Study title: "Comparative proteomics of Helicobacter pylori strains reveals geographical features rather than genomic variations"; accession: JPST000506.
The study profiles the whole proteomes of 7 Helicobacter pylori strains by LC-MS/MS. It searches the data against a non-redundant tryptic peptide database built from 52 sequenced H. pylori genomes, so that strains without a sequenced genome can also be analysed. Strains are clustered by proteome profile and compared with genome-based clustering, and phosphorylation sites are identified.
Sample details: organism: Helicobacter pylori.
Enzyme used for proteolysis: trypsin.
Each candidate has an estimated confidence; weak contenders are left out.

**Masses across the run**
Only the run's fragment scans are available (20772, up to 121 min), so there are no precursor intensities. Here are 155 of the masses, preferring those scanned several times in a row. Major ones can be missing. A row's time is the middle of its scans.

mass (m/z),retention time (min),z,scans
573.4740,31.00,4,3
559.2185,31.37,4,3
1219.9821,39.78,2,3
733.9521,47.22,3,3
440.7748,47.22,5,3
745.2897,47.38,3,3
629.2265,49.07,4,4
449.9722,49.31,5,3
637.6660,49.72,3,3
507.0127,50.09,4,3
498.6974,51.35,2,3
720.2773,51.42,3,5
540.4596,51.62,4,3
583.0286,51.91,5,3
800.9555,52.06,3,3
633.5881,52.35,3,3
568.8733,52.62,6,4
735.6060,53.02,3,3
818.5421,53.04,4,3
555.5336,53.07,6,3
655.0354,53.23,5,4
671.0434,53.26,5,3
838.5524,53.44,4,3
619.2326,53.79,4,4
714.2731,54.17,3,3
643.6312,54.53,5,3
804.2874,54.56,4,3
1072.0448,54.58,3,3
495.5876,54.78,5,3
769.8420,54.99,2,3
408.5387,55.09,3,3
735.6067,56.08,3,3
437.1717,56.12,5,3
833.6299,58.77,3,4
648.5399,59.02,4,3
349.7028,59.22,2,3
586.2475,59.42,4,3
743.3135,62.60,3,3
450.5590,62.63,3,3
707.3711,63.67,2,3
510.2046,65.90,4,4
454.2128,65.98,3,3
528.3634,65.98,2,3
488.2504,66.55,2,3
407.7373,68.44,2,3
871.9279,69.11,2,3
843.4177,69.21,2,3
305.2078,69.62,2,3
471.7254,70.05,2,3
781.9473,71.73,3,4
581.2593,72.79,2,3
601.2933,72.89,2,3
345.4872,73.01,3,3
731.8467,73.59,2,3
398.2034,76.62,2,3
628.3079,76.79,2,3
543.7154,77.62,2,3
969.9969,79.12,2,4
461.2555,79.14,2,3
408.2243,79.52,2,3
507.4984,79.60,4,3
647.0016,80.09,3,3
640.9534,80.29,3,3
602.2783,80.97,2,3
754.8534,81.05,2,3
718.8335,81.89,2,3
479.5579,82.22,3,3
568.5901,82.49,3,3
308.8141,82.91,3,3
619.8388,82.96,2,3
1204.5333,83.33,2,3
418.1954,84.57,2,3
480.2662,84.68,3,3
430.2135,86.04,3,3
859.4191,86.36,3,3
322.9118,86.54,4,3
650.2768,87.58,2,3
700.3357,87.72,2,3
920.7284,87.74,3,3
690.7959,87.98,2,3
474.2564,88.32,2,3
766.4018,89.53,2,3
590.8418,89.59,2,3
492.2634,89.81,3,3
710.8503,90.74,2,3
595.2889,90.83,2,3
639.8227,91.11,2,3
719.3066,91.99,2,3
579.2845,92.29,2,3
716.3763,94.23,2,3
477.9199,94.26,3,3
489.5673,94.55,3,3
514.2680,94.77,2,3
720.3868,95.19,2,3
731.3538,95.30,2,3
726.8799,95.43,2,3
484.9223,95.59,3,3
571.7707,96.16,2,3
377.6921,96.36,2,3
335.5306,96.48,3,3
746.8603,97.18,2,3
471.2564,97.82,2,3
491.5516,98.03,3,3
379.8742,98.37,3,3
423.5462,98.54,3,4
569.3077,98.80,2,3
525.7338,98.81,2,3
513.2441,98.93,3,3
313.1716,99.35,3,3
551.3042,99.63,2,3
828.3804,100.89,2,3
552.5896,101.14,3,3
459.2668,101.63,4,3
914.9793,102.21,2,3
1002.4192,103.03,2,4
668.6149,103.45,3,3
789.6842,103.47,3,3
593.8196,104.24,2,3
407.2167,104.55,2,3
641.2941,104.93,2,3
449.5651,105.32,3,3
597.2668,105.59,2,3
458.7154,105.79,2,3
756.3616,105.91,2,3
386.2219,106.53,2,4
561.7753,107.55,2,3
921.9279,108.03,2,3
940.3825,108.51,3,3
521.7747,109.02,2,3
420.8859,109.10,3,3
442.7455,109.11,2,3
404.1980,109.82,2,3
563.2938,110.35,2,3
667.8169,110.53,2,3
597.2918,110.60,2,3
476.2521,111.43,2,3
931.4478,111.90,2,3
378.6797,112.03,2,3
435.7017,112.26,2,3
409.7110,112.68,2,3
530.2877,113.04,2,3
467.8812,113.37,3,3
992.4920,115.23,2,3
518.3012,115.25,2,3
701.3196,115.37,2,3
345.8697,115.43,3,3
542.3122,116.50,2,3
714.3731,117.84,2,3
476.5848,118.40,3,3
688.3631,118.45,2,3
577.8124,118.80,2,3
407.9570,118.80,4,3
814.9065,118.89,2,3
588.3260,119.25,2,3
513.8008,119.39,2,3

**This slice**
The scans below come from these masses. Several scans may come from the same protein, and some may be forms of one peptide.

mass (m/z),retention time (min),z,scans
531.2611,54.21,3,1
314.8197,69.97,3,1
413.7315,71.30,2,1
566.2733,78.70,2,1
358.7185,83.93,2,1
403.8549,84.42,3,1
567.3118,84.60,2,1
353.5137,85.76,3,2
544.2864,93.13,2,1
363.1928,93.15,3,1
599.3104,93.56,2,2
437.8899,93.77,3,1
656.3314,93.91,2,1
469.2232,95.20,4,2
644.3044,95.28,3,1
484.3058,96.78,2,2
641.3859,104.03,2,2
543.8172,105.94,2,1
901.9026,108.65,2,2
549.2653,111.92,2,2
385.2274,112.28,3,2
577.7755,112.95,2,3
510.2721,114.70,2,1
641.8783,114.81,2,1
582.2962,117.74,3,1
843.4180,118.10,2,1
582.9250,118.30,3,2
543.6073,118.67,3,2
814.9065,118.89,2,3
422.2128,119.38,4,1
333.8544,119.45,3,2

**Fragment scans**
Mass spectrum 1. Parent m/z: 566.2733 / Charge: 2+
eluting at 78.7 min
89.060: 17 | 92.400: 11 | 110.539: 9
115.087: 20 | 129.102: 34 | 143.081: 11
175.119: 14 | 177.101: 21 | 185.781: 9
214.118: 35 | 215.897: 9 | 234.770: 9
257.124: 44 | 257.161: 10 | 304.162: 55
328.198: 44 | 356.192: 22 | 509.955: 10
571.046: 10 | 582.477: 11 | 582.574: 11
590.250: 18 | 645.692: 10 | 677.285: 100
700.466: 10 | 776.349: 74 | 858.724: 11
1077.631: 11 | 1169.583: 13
Ion assignments: 115.087 (a2), 143.081 (b2), 175.119 (y1), 214.118 (internal GGV), 257.124 (b4), 304.162 (y2), 328.198 (a5), 356.192 (b5), 590.250 (y5), 677.285 (y6), 776.349 (y7)
Sequence: AAGGVVSGNDER (99%)

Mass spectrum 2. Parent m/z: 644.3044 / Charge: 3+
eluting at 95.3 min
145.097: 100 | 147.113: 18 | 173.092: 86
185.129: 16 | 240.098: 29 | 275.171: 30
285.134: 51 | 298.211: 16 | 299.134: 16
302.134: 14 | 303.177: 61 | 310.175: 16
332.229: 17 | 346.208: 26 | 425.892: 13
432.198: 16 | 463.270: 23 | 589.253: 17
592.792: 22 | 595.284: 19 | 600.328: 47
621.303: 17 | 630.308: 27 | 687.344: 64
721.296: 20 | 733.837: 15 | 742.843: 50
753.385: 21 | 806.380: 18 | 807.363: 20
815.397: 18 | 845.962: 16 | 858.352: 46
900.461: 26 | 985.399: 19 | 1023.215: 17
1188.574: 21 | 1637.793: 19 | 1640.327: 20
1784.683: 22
Ion assignments: 145.097 (a2), 147.113 (y1), 173.092 (b2), 302.134 (b3), 332.229 (y2), 463.270 (y3), 600.328 (y4), 621.303 (y11-H2O++), 630.308 (y11++), 742.843 (y13-NH3++), 806.380 (y14-H2O++), 1188.574 (y10)
Sequence: TAEQQNASDAEVSHMK(cam)K (75%)

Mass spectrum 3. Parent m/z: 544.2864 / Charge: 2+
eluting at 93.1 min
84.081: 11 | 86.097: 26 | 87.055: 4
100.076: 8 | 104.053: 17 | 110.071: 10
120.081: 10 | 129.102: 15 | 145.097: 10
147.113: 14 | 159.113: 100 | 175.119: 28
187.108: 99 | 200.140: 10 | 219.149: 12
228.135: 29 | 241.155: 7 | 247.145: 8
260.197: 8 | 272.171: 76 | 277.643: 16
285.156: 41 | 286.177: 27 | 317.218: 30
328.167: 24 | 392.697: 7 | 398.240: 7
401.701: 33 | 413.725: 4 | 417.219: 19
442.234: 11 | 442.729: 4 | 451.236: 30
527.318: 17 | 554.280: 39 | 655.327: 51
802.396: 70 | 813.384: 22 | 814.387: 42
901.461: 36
Ion assignments: 87.055 (immonium N), 110.071 (immonium H), 120.081 (immonium F), 159.113 (a2), 175.119 (y1), 187.108 (b2), 219.149 (internal VF-CO), 247.145 (internal VF), 277.643 (y4++), 286.177 (b3), 328.167 (y5++), 392.697 (y6-H2O++), 401.701 (y6++), 417.219 (y3), 442.234 (y7-H2O++), 451.236 (y7++), 554.280 (y4), 655.327 (y5), 802.396 (y6), 901.461 (y7)
Sequence: SVVFTHNQR (99%)

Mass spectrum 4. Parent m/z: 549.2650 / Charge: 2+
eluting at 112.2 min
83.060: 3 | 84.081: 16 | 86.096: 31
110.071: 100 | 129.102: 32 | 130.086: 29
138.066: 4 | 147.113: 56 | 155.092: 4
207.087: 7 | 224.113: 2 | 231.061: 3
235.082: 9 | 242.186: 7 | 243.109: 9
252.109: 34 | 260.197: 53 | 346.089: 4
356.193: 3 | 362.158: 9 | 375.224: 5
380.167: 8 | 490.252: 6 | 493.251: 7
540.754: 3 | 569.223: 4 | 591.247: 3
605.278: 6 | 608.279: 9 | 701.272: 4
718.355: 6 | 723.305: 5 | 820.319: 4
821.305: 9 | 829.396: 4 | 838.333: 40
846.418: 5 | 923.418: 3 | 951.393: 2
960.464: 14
Ion assignments: 84.081 (immonium K-NH3), 86.096 (immonium L/I), 110.071 (immonium H), 129.102 (y1-H2O), 130.086 (y1-NH3), 147.113 (y1), 224.113 (a2), 231.061 (internal DD), 235.082 (b2-NH3), 242.186 (y2-H2O), 243.109 (internal NQ), 252.109 (b2), 260.197 (y2), 346.089 (internal DDD), 356.193 (internal NQL), 362.158 (b6++), 375.224 (y3), 380.167 (b3), 490.252 (y4), 493.251 (b4), 540.754 (p-NH3++), 591.247 (b5-NH3), 605.278 (y5), 608.279 (b5), 718.355 (y6), 723.305 (b6), 820.319 (b7-H2O), 821.305 (b7-NH3), 829.396 (y7-NH3), 838.333 (b7), 846.418 (y7), 960.464 (y8)
Sequence: HNQLDDDIK (99%)

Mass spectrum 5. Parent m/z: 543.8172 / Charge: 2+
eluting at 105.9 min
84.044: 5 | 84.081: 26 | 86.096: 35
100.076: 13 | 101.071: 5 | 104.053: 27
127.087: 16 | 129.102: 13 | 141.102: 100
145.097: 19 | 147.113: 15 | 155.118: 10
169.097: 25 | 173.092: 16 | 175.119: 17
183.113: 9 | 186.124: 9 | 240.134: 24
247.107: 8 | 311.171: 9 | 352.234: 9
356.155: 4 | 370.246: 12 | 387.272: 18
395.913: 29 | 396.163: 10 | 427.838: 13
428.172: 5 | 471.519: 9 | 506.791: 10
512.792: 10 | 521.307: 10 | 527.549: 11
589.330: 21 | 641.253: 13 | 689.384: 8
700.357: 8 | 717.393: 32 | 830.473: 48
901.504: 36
Ion assignments: 84.044 (immonium Q-NH3), 84.081 (immonium K-NH3), 86.096 (immonium L/I), 101.071 (immonium Q), 175.119 (y1), 186.124 (b1), 240.134 (b2-NH3), 352.234 (b3-H2O), 370.246 (b3), 387.272 (y3), 589.330 (y5), 700.357 (b6), 717.393 (y6), 830.473 (y7), 901.504 (y8)
Sequence: (cam)-KAIQSDIVR (65%); or K(cam)AIQSDIVR (25%)
The doubt is over which residue is modified.

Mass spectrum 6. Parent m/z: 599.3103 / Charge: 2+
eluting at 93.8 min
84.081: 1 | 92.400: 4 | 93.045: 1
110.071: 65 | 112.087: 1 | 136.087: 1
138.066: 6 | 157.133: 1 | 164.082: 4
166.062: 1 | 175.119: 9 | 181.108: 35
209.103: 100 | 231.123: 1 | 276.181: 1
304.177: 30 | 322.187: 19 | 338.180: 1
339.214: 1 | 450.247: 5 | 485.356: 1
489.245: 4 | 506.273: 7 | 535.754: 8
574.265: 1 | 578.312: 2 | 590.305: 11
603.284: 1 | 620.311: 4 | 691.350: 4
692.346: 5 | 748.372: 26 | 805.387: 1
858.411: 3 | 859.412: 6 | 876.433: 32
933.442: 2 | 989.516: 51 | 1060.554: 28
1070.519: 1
Ion assignments: 110.071 (immonium H), 112.087 (immonium R-NH3), 175.119 (y1), 181.108 (a2), 209.103 (b2), 304.177 (b3-H2O), 322.187 (b3), 338.180 (y2), 450.247 (b4), 489.245 (y4-NH3), 506.273 (y4), 578.312 (b6), 590.305 (p-H2O++), 603.284 (y5-NH3), 620.311 (y5), 691.350 (y6), 692.346 (b7), 748.372 (y7), 859.412 (y8-NH3), 876.433 (y8), 989.516 (y9), 1060.554 (y10)
Sequence: HAIQGANPAYR (99%)

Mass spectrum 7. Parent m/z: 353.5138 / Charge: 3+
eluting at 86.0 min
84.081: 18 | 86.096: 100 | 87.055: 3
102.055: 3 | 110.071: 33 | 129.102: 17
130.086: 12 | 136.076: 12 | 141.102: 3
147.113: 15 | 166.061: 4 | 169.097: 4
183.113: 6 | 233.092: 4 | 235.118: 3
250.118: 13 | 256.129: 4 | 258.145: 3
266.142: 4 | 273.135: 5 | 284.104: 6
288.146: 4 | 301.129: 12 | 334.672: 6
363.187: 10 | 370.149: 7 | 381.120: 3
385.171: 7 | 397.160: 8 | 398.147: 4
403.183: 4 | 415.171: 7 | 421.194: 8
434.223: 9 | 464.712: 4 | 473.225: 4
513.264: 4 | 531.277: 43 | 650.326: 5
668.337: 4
Ion assignments: 84.081 (immonium K-NH3), 86.096 (immonium L/I), 87.055 (immonium N), 102.055 (immonium E), 110.071 (immonium H), 129.102 (y1-H2O), 130.086 (y1-NH3), 136.076 (immonium Y), 141.102 (internal PA-CO), 147.113 (y1), 169.097 (internal PA), 235.118 (internal HP), 256.129 (internal PAS), 258.145 (y2-H2O), 266.142 (y5++), 273.135 (internal YH-CO), 301.129 (internal YH), 334.672 (y6++), 363.187 (y3), 385.171 (internal PASE), 415.171 (internal NYH), 434.223 (y4), 464.712 (y8-NH3++), 473.225 (y8++), 513.264 (y5-H2O), 531.277 (y5), 650.326 (y6-H2O), 668.337 (y6)
Sequence: LNYHPASEK (99%)

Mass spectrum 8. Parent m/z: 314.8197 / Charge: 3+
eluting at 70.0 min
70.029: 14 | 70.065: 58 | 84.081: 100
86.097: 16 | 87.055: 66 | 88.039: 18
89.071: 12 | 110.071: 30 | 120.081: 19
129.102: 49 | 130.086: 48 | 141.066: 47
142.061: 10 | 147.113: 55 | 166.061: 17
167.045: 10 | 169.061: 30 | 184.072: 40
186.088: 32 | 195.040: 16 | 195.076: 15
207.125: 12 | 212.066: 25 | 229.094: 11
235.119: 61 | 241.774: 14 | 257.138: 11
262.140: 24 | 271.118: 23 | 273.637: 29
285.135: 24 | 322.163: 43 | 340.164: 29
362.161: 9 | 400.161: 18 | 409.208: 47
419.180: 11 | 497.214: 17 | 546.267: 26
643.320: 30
Ion assignments: 70.065 (immonium P), 84.081 (immonium K-NH3), 87.055 (immonium N), 88.039 (immonium D), 110.071 (immonium H), 120.081 (immonium F), 129.102 (y1-H2O), 130.086 (y1-NH3), 147.113 (y1), 169.061 (b2-NH3), 186.088 (b2), 207.125 (internal PH-CO), 229.094 (internal NN), 235.119 (internal PH), 257.138 (internal HF-CO), 262.140 (y2), 273.637 (y4++), 285.135 (internal HF), 322.163 (y5++), 400.161 (internal HFD), 409.208 (y3), 497.214 (internal PHFD), 546.267 (y4), 643.320 (y5)
Sequence: ANNPHFDK (99%)

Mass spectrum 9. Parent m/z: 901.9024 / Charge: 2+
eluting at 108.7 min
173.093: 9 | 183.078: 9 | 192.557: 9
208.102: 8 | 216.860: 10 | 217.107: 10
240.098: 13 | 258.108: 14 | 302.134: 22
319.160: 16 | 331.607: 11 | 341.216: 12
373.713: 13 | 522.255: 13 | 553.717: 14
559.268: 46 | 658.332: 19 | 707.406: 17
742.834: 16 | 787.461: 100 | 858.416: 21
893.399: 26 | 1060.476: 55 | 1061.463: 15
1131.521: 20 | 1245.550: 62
Ion assignments: 173.093 (b2), 240.098 (internal EQ-H2O), 258.108 (internal EQ), 302.134 (b3), 559.268 (y4), 658.332 (y5), 742.834 (y13-NH3++), 858.416 (y7), 893.399 (p-NH3++), 1060.476 (y9), 1131.521 (y10), 1245.550 (y11)
Sequence: TAEQQNASDAEVSH(cam)MK (65%); or TAEQQNASDAEVSHM(cam)K (10%)
The doubt is over which residue is modified.

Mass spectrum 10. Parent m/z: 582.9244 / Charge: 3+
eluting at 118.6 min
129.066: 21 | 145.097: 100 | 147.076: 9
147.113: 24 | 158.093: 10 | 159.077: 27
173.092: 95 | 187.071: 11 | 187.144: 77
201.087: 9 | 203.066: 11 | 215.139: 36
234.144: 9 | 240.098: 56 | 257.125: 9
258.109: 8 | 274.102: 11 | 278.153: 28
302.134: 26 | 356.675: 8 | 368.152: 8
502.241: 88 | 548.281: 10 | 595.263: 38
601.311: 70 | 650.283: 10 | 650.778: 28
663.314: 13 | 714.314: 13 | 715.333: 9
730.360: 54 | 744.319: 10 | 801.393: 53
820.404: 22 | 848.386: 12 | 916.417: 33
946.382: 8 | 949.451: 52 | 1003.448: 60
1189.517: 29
Ion assignments: 145.097 (a2), 147.113 (y1), 159.077 (internal AS), 173.092 (b2), 187.071 (internal N(deam)A), 201.087 (internal AE), 203.066 (internal SD), 240.098 (internal EQ-H2O), 257.125 (internal QQ), 258.109 (internal EQ), 274.102 (internal N(deam)AS), 278.153 (y2), 302.134 (b3), 356.675 (y6-H2O++), 502.241 (y4), 595.263 (y11++), 601.311 (y5), 650.283 (y12-H2O++), 650.778 (y12-NH3++), 714.314 (y13-H2O++), 730.360 (y6), 744.319 (b7), 801.393 (y7), 916.417 (y8), 946.382 (b9), 1003.448 (y9), 1189.517 (y11)
Sequence: TAEQQN(deam)ASDAEVSHMK (95%)

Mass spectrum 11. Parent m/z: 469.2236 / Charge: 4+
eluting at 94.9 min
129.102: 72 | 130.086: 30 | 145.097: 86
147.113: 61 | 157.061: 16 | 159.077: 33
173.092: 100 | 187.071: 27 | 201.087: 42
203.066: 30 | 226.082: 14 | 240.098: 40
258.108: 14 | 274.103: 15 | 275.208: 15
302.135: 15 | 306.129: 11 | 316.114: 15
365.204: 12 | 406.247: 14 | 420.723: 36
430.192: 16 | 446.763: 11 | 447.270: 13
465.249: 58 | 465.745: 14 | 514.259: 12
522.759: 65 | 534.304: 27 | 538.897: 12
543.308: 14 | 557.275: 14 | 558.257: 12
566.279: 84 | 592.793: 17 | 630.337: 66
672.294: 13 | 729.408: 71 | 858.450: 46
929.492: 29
Compared with scan 10, this peptide measures about 127.11 Da heavier. Shared peaks include scan 10's b2, b3 and y1.
Ion assignments: 129.102 (y1-H2O), 130.086 (y1-NH3), 145.097 (a2), 147.113 (y1), 159.077 (internal AS), 173.092 (b2), 187.071 (internal DA), 201.087 (internal AE), 203.066 (internal SD), 240.098 (internal EQ-H2O), 258.108 (internal EQ), 274.103 (internal ASD), 275.208 (y2), 302.135 (b3), 316.114 (internal DAE), 365.204 (y6++), 406.247 (y3), 420.723 (y7-H2O++), 430.192 (b4), 465.249 (y8++), 522.759 (y9++), 543.308 (y4), 557.275 (y10-H2O++), 558.257 (b5), 566.279 (y10++), 592.793 (y11-H2O++), 630.337 (y5), 672.294 (b6), 729.408 (y6), 858.450 (y7), 929.492 (y8)
Sequence: TAEQQNASDAEVSHMKK (99%)

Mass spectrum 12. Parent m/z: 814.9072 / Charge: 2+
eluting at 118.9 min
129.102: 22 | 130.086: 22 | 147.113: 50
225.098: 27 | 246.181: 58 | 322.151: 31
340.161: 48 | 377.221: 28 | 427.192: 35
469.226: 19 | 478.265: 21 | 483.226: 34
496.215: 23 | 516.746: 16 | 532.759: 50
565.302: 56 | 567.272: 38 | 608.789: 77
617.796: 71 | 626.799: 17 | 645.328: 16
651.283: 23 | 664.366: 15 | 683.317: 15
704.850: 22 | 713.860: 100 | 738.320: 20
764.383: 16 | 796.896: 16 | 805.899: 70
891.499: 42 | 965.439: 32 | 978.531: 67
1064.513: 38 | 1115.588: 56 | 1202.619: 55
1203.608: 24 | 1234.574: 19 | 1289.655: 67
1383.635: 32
Ion assignments: 129.102 (y1-H2O), 130.086 (y1-NH3), 147.113 (y1), 225.098 (internal HS), 246.181 (y2), 322.151 (b3-H2O), 340.161 (b3), 377.221 (y3), 427.192 (b4), 478.265 (y4), 483.226 (b10++), 496.215 (b5-H2O), 532.759 (b11++), 565.302 (y5), 567.272 (b12-H2O++), 617.796 (b13-H2O++), 626.799 (b13++), 645.328 (y13++), 651.283 (b6), 664.366 (y6), 683.317 (b14-H2O++), 704.850 (y14-H2O++), 713.860 (y14++), 738.320 (b7), 764.383 (y15++), 805.899 (p-H2O++), 891.499 (y9), 965.439 (b10), 978.531 (y10), 1064.513 (b11), 1115.588 (y11), 1202.619 (y12), 1234.574 (b13-H2O), 1289.655 (y13), 1383.635 (b14)
Sequence: TTHSSHSGGLVSTMVK (99%)

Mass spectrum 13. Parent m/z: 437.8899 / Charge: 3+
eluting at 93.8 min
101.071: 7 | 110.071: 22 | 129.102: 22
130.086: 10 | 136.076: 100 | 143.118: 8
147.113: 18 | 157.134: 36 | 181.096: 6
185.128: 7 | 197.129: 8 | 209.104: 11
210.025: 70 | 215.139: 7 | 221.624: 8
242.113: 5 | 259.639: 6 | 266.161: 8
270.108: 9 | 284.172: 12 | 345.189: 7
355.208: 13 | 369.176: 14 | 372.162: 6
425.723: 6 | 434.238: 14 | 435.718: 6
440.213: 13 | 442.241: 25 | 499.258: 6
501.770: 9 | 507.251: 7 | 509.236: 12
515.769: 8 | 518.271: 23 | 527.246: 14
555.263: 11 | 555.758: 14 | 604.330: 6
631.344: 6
Ion assignments: 101.071 (immonium Q), 110.071 (immonium H), 129.102 (y1-H2O), 130.086 (y1-NH3), 147.113 (y1), 157.134 (a2), 185.128 (b2), 435.718 (y7++), 555.263 (y9-H2O++), 555.758 (y9-NH3++), 604.330 (y5)
Sequence: ALQEHEESQIK (90%)

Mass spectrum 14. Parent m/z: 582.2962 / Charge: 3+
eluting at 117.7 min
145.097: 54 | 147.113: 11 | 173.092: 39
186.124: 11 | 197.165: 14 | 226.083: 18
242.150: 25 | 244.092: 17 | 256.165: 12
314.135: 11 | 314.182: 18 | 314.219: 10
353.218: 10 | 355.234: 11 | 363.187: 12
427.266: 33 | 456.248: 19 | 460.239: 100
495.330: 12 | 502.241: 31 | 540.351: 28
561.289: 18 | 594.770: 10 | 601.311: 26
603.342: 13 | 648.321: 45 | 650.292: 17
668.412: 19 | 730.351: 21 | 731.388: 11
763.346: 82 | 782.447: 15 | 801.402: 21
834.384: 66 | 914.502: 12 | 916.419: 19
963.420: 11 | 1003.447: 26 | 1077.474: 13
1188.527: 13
Ion assignments: 147.113 (y1), 173.092 (y3-H2O++), 186.124 (b1), 226.083 (internal NE-H2O), 242.150 (internal QI), 244.092 (internal NE), 314.135 (internal PSE), 314.182 (b2), 355.234 (internal QIL), 363.187 (y3), 427.266 (b3), 456.248 (b7++), 460.239 (y4), 540.351 (b4), 561.289 (y5), 648.321 (y6), 668.412 (b5), 763.346 (y7), 782.447 (b6), 834.384 (y8), 963.420 (y9), 1077.474 (y10)
Sequence: (cam)-KQILQNEADSTPSEK (70%); or K(cam)QILQNEADSTPSEK (15%)
The doubt is over which residue is modified.

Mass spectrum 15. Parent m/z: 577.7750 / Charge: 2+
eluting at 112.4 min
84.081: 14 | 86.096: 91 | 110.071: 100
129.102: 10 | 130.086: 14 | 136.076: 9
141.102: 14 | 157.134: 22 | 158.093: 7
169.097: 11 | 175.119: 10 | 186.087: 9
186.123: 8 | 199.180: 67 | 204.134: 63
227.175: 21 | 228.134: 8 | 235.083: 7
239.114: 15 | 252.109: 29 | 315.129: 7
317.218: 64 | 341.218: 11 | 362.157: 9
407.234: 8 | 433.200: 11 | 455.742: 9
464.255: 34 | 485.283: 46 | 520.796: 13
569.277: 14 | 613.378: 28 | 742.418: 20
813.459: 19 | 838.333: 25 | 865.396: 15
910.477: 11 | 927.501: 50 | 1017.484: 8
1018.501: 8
Ion assignments: no assignments
Sequence: unidentified

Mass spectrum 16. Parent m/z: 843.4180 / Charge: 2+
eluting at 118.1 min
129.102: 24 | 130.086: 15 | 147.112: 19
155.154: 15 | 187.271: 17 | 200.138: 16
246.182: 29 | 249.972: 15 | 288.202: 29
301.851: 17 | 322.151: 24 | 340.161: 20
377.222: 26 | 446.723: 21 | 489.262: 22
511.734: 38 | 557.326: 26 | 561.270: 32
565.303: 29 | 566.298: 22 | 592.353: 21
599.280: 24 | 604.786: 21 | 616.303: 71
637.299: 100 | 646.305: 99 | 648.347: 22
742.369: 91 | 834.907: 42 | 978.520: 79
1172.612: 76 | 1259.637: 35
Against scan 12, this peptide measures about 57.02 Da heavier. Recurring here: scan 12's b3, y1, y2, y3, y5 and y10. Moved by the same mass, divided by the ion's charge: scan 12's b10++ to 511.734, b11++ to 561.270, y11 to 1172.612, y12 to 1259.637, y14++ to 742.369.
Ion assignments: 129.102 (y1-H2O), 130.086 (y1-NH3), 147.112 (y1), 246.182 (y2), 322.151 (b3-H2O), 340.161 (b3), 377.222 (y3), 511.734 (b10++), 561.270 (b11++), 565.303 (y5), 604.786 (b12++), 646.305 (b13-H2O++), 742.369 (y14++), 834.907 (p-NH3++), 978.520 (y10), 1172.612 (y11), 1259.637 (y12)
Sequence: TTHSSH(cam)SGGLVSTMVK (90%)

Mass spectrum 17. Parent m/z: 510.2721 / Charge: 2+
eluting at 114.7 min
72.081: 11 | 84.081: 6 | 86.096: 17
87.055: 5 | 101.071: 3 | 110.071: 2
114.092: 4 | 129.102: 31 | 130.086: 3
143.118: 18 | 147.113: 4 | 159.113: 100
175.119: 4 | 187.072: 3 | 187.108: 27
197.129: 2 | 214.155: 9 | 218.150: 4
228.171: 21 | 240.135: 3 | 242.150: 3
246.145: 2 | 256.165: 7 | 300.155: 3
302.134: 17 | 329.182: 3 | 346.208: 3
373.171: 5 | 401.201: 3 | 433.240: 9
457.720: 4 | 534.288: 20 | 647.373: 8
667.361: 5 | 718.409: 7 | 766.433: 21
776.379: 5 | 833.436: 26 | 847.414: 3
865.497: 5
Ion assignments: 72.081 (immonium V), 84.081 (immonium K-NH3), 86.096 (immonium L/I), 101.071 (immonium Q), 129.102 (y1-H2O), 130.086 (y1-NH3), 147.113 (y1), 159.113 (a2), 187.072 (internal DA), 187.108 (b2), 218.150 (y2), 300.155 (internal DAI), 302.134 (b3), 329.182 (y3-NH3), 346.208 (y3), 373.171 (b4), 401.201 (internal DAIT), 433.240 (y4), 534.288 (y5), 647.373 (y6), 718.409 (y7), 833.436 (y8)
Sequence: SVDAITSQAK (99%)

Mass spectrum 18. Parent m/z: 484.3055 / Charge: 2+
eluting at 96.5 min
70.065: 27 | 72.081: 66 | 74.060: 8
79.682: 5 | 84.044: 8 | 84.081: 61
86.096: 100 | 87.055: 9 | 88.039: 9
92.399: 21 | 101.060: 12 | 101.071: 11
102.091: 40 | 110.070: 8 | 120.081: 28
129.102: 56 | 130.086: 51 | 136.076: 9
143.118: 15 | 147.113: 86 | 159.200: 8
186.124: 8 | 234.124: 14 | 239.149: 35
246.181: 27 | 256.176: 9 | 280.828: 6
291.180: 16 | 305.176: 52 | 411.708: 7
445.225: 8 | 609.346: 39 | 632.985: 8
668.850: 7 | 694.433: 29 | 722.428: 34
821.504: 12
Ion assignments: no assignments
Sequence: unidentified

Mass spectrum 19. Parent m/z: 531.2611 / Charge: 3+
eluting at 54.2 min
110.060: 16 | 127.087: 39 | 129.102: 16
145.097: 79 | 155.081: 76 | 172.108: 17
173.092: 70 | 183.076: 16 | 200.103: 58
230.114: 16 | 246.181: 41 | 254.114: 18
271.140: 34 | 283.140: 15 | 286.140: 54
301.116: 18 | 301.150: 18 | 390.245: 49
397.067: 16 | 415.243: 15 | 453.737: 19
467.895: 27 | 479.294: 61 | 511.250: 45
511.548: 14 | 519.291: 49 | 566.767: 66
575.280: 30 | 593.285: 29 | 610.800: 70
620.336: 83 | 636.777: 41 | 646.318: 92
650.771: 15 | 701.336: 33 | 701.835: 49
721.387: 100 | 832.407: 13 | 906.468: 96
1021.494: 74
Ion assignments: 129.102 (y1-H2O), 145.097 (a2), 155.081 (b2-H2O), 172.108 (internal QA-CO), 173.092 (b2), 200.103 (internal QA), 230.114 (internal TQ), 271.140 (internal QAA), 283.140 (b3-H2O), 301.116 (internal QDG), 301.150 (b3), 390.245 (y3), 453.737 (y8++), 511.250 (y9++), 519.291 (y4), 566.767 (y10-NH3++), 575.280 (y10++), 610.800 (y11++), 620.336 (y5), 646.318 (y12++), 701.336 (y13-H2O++), 701.835 (y13-NH3++), 721.387 (y6), 906.468 (y8), 1021.494 (y9)
Sequence: ATQAAQDGQTTESRK (99%)

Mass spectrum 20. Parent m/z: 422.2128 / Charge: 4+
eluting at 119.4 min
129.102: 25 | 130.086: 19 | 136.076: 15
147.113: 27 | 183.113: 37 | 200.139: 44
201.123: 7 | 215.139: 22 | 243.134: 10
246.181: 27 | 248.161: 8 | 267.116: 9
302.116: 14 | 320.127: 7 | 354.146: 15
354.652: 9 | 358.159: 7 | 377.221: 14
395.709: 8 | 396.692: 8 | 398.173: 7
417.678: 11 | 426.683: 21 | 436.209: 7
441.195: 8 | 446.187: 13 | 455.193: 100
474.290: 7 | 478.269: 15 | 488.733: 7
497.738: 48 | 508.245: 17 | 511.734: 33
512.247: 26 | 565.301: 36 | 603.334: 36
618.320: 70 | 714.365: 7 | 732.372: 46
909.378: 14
Ion assignments: 129.102 (y1-H2O), 130.086 (y1-NH3), 147.113 (y1), 246.181 (y2), 302.116 (internal STM-H2O), 320.127 (internal STM), 354.652 (b6++), 377.221 (y3), 398.173 (b7++), 417.678 (b8-H2O++), 426.683 (b8++), 446.187 (b9-H2O++), 455.193 (b9++), 478.269 (y4), 511.734 (b10++), 565.301 (y5), 909.378 (b9)
Sequence: (cam)-TTHSSHSGGLVSTMVK (30%); or TTHSSH(cam)SGGLVSTMVK (20%); or TTH(cam)SSHSGGLVSTMVK (20%)
The doubt is over which residue is modified.

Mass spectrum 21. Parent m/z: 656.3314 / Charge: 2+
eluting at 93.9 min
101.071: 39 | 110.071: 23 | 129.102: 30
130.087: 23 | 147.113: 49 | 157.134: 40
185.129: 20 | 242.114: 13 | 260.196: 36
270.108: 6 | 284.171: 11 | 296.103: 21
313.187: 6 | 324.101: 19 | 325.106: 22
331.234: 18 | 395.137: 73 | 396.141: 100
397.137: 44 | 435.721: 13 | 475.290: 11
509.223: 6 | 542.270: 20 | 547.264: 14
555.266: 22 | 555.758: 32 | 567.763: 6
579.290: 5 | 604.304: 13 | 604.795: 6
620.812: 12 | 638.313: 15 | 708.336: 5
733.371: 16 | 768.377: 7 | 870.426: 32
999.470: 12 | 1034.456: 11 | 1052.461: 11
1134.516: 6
The same neutral mass as scan 13, at another charge and at about the same time. The peaks in common include that scan's b2, y1 and y7++.
Ion assignments: 101.071 (immonium Q), 110.071 (immonium H), 129.102 (y1-H2O), 130.087 (y1-NH3), 147.113 (y1), 157.134 (a2), 185.129 (b2), 260.196 (y2), 313.187 (b3), 435.721 (y7++), 475.290 (y4), 555.266 (y9-H2O++), 555.758 (y9-NH3++), 579.290 (b5), 620.812 (y10++), 708.336 (b6), 733.371 (y6), 870.426 (y7), 999.470 (y8), 1034.456 (b9-H2O), 1052.461 (b9)
Sequence: ALQEHEESQIK (99%)

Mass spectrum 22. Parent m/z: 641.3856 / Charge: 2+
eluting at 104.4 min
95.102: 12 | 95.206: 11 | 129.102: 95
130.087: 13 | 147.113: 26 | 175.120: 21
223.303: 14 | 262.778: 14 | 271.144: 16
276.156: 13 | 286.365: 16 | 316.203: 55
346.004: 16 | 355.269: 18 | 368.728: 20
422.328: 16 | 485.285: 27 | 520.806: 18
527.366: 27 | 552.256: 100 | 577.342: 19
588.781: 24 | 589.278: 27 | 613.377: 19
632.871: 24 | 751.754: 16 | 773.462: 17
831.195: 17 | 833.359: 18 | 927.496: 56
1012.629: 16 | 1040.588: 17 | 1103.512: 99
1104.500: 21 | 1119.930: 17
Ion assignments: 175.120 (y1), 355.269 (b3), 485.285 (y4), 577.342 (y10++), 613.377 (y5), 632.871 (p-NH3++), 927.496 (y8), 1040.588 (y9)
Sequence: KLINAEKPNVR (99%)

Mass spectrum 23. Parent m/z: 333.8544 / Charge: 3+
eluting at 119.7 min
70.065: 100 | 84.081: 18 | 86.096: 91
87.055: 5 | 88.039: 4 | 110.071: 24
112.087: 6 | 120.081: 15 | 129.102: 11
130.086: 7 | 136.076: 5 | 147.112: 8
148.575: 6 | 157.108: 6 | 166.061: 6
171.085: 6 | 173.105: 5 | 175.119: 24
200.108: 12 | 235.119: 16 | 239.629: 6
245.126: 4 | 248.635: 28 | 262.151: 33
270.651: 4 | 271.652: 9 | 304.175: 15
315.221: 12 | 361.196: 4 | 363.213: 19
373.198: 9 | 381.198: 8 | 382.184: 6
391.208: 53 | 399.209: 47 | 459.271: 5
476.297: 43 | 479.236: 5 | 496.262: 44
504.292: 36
Ion assignments: 70.065 (immonium P), 86.096 (immonium L/I), 110.071 (immonium H), 112.087 (immonium R-NH3), 120.081 (immonium F), 157.108 (y1-H2O), 175.119 (y1), 200.108 (y3++), 235.119 (internal PH), 239.629 (y4-H2O++), 245.126 (y2-NH3), 248.635 (y4++), 262.151 (y2), 304.175 (b2), 361.196 (b6-NH3++), 363.213 (a3), 373.198 (b3-H2O), 381.198 (y3-H2O), 382.184 (y3-NH3), 391.208 (b3), 399.209 (y3), 476.297 (a4), 479.236 (y4-NH3), 496.262 (y4), 504.292 (b4)
Sequence: RFSLPHSR (99%)

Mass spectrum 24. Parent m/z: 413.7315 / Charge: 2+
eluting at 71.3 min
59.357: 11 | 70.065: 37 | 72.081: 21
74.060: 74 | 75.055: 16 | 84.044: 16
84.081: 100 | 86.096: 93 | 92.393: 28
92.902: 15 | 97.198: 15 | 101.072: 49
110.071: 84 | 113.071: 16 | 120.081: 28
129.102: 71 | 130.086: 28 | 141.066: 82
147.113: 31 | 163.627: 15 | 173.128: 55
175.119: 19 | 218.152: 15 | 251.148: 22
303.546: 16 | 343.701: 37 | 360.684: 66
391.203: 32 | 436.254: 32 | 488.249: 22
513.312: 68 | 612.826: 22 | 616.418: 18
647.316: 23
Ion assignments: no assignments
Sequence: unassigned

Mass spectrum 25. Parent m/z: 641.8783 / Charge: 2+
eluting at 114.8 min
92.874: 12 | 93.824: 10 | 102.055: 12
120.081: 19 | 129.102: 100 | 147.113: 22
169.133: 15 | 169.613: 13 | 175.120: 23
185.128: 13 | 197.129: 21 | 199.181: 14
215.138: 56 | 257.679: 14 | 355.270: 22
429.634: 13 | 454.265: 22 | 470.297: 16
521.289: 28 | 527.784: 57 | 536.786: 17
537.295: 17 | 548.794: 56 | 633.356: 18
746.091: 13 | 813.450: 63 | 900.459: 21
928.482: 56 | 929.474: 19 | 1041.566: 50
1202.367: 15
Against scan 22, this peptide measures about 0.99 Da heavier. Recurring here: that scan's b3 and y1. Moved by the same mass: that scan's y8 to 928.482, y9 to 1041.566.
Ion assignments: 102.055 (immonium E), 175.120 (y1), 355.270 (b3), 470.297 (b4), 521.289 (y9++), 633.356 (p-NH3++), 813.450 (y7), 928.482 (y8), 1041.566 (y9)
Sequence: KLIN(deam)AEKPNVR (80%)

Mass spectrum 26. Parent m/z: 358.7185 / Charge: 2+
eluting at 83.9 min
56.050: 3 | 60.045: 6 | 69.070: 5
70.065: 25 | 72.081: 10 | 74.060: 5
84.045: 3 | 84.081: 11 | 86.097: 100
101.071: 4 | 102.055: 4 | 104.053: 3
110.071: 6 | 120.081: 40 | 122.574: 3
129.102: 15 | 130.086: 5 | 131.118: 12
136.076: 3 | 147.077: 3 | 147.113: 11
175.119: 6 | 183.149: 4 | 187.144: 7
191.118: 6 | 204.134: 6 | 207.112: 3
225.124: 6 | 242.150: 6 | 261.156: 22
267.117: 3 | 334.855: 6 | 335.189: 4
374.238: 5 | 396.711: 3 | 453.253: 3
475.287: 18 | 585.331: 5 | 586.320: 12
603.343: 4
Ion assignments: 74.060 (immonium T), 84.045 (immonium Q-NH3), 84.081 (immonium K-NH3), 86.097 (immonium L/I), 101.071 (immonium Q), 129.102 (y1-H2O), 130.086 (y1-NH3), 147.113 (y1), 204.134 (y2), 225.124 (b2-NH3), 242.150 (b2), 261.156 (y3), 374.238 (y4), 475.287 (y5), 585.331 (y6-H2O), 586.320 (y6-NH3), 603.343 (y6)
Sequence: IQTIGGK (99%)

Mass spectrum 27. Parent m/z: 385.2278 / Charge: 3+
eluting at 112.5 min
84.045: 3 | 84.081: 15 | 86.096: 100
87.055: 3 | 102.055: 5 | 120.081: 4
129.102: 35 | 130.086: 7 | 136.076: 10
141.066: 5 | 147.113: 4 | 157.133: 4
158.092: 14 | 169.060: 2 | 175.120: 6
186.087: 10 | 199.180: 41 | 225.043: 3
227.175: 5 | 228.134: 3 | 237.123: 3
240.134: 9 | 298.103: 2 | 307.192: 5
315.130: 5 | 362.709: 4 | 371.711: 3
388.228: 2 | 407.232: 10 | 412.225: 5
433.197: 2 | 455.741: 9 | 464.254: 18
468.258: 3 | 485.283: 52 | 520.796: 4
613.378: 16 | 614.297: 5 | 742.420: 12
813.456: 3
Against scan 22, this peptide measures about 128.10 Da lighter. Recurring here: scan 22's y1, y4 and y5. Moved by the same mass: scan 22's b3 to 227.175 (b2 here).
Ion assignments: 84.045 (immonium E-H2O), 84.081 (immonium K-NH3), 86.096 (immonium L/I), 87.055 (immonium N), 102.055 (immonium E), 158.092 (y1-NH3), 175.120 (y1), 186.087 (internal NA), 199.180 (a2), 227.175 (b2), 228.134 (internal IN), 307.192 (y5++), 315.130 (internal NAE), 362.709 (y6-H2O++), 371.711 (y6++), 388.228 (y3), 407.232 (y7++), 455.741 (y8-NH3++), 464.254 (y8++), 468.258 (y4-NH3), 485.283 (y4), 520.796 (y9++), 613.378 (y5), 742.420 (y6), 813.456 (y7)
Sequence: LINAEKPNVR (99%)

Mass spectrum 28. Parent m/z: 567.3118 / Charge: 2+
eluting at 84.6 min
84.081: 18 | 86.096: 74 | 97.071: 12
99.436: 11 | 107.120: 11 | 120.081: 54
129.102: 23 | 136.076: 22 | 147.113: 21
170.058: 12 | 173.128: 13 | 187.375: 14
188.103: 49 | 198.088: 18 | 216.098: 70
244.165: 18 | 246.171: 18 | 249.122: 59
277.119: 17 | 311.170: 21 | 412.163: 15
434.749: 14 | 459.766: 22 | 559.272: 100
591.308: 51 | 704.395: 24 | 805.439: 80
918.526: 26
Ion assignments: 84.081 (immonium K-NH3), 86.096 (immonium L/I), 129.102 (y1-H2O), 147.113 (y1), 188.103 (a2), 198.088 (b2-H2O), 216.098 (b2), 311.170 (b3-H2O), 459.766 (y8++), 591.308 (y5), 704.395 (y6), 805.439 (y7), 918.526 (y8)
Sequence: NTITIK(cam)GSDK (45%); or NTITIKGSD(cam)K (25%)
The doubt is over which residue is modified.

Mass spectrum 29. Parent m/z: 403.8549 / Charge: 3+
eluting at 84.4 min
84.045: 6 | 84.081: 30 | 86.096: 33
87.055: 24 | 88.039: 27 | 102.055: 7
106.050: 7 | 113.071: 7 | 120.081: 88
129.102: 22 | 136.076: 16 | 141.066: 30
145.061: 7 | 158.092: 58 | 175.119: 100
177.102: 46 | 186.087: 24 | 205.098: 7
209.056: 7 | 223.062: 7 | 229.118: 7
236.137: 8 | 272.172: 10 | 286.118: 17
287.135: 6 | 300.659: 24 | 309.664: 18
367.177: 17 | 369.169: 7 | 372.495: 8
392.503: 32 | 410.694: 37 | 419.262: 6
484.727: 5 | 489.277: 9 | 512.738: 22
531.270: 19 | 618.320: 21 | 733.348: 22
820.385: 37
Ion assignments: 84.045 (immonium E-H2O), 84.081 (immonium K-NH3), 87.055 (a1), 88.039 (immonium D), 102.055 (immonium E), 120.081 (immonium F), 129.102 (y1-H2O), 158.092 (a2), 177.102 (internal GF-CO), 186.087 (b2), 205.098 (internal GF), 236.137 (y4-H2O++), 300.659 (y5-H2O++), 309.664 (y5++), 367.177 (y6++), 410.694 (y7++), 489.277 (y4), 512.738 (y9++), 618.320 (y5), 733.348 (y6), 820.385 (y7)
Sequence: NAGFSDEERGK (99%)

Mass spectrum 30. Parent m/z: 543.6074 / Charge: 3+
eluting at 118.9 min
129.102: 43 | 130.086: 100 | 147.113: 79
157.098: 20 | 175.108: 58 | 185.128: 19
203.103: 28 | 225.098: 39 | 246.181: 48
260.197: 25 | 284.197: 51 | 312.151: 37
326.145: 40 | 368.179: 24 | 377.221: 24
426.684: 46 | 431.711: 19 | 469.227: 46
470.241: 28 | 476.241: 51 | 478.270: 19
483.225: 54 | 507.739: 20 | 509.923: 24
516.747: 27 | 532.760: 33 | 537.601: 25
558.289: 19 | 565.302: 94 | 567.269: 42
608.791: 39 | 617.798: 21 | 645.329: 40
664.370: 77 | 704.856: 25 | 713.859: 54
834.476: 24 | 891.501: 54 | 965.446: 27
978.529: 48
Same neutral mass as scan 12, in a different charge state and at about the same time. The peaks in common include that scan's y3, y4, y5, y6, y9, y10, y13++ and y14++.
Ion assignments: 129.102 (y1-H2O), 130.086 (y1-NH3), 147.113 (y1), 175.108 (a2), 203.103 (b2), 225.098 (internal HS), 246.181 (y2), 326.145 (b6++), 377.221 (y3), 426.684 (b9++), 476.241 (y14+++), 478.270 (y4), 483.225 (b10++), 509.923 (y15+++), 532.760 (b11++), 537.601 (p-H2O+++), 565.302 (y5), 567.269 (b12-H2O++), 617.798 (b13-H2O++), 645.329 (y13++), 664.370 (y6), 704.856 (y14-H2O++), 713.859 (y14++), 834.476 (y8), 891.501 (y9), 965.446 (b10), 978.529 (y10)
Sequence: TTHSSHSGGLVSTMVK (99%)

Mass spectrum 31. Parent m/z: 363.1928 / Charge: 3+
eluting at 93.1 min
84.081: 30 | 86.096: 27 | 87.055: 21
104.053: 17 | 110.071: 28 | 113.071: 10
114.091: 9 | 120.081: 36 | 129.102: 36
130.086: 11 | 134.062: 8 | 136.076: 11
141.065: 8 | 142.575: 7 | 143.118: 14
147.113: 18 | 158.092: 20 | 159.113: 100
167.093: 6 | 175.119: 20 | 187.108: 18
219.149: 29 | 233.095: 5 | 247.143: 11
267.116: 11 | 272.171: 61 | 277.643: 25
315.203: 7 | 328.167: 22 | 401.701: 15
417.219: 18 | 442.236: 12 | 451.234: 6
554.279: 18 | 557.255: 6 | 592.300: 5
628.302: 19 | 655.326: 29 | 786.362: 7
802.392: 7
The same neutral mass as scan 3, at another charge and at about the same time. Recurring here: scan 3's y3, y4, y4++, y5, y5++, y6, y6++ and y7++.
Ion assignments: 87.055 (immonium N), 110.071 (immonium H), 120.081 (immonium F), 158.092 (y1-NH3), 159.113 (a2), 175.119 (y1), 187.108 (b2), 219.149 (internal VF-CO), 247.143 (internal VF), 277.643 (y4++), 328.167 (y5++), 401.701 (y6++), 417.219 (y3), 451.234 (y7++), 554.279 (y4), 655.326 (y5), 802.392 (y6)
Sequence: SVVFTHNQR (99%)

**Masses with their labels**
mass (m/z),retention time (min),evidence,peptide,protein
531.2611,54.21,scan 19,ATQAAQDGQTTESRK,flaA
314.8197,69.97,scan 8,ANNPHFDK,DUF465 domain-containing protein (A0A024C2Q9)
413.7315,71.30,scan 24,unknown,-
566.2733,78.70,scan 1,AAGGVVSGNDER,ftsH
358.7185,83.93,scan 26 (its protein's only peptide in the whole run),IQTIGGK,a variant or close relative of Outer membrane protein (A0A438ZIQ3) (rests on one peptide)
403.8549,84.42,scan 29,NAGFSDEERGK,xth
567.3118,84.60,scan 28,NTITIK(cam)GSDK (only a guess),"rplF, if the peptide is right"
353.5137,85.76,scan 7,LNYHPASEK,hpaA
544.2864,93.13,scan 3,SVVFTHNQR,a variant or close relative of Bifunctional diaminohydroxyphosphoribosylaminopyrimidine deaminase/5-amino-6-(5-phosphoribosylamino)uracil reductase (A0ABD6HHX0)
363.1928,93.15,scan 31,SVVFTHNQR,a variant or close relative of Bifunctional diaminohydroxyphosphoribosylaminopyrimidine deaminase/5-amino-6-(5-phosphoribosylamino)uracil reductase (A0ABD6HHX0)
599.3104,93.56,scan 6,HAIQGANPAYR,Putative L-lactate dehydrogenase subunit YkgG (A0A238GTJ9)
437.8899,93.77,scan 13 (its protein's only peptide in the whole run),ALQEHEESQIK,Uncharacterized protein (A0AAW8XIB6) (rests on one peptide)
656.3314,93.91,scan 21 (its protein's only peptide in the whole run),ALQEHEESQIK,Uncharacterized protein (A0AAW8XIB6) (rests on one peptide)
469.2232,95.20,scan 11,TAEQQNASDAEVSHMKK,DUF465 domain-containing protein (A0A024C2Q9)
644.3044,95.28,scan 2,TAEQQNASDAEVSHMK(cam)K (uncertain),"DUF465 domain-containing protein (A0A024C2Q9), if the peptide is right"
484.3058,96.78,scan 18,unknown,-
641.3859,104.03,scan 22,KLINAEKPNVR,ftsH
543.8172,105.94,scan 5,(cam)-KAIQSDIVR (site uncertain),flaA
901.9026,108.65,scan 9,TAEQQNASDAEVSH(cam)MK (uncertain),"DUF465 domain-containing protein (A0A024C2Q9), if the peptide is right"
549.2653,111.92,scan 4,HNQLDDDIK,DUF465 domain-containing protein (A0A024C2Q9)
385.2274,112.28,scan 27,LINAEKPNVR,ftsH
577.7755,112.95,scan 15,unknown,-
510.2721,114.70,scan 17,SVDAITSQAK,Dentin sialophosphopreproprotein (A0A7K1NZ44)
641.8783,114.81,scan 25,KLIN(deam)AEKPNVR (uncertain),"ftsH, if the peptide is right"
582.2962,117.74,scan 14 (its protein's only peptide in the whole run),(cam)-KQILQNEADSTPSEK (site uncertain),HP_0135 (rests on one peptide)
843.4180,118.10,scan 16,TTHSSH(cam)SGGLVSTMVK,hpaA
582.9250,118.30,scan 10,TAEQQN(deam)ASDAEVSHMK,DUF465 domain-containing protein (A0A024C2Q9)
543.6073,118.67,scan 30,TTHSSHSGGLVSTMVK,hpaA
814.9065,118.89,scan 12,TTHSSHSGGLVSTMVK,hpaA
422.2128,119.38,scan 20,(cam)-TTHSSHSGGLVSTMVK (only a guess),"hpaA, if the peptide is right"
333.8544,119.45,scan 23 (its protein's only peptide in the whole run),RFSLPHSR,clpP (rests on one peptide)

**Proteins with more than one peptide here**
- Scans 1, 22 and 27: 3 peptides of ATP-dependent zinc metalloprotease FtsH (ftsH, P71408). These scans cover residues 158-168 and 279-290 of its 632 residues. Scan 25 may belong here too.
- Scans 4, 8, 10 and 11: 4 peptides of DUF465 domain-containing protein (AA973_05620, A0A024C2Q9). These scans cover residues 14-21 and 26-51 of its 76 residues. Scans 2 and 9 may belong here too.
- Scans 5 and 19: 2 peptides of Flagellin A (flaA, P0A0S1). These scans cover residues 96-118 of its 510 residues.
- Scans 7, 12, 16 and 30: 2 peptides of Neuraminyllactose-binding hemagglutinin (hpaA, Q48264). These scans cover residues 42-50 and 196-211 of its 260 residues. Scan 20 may belong here too.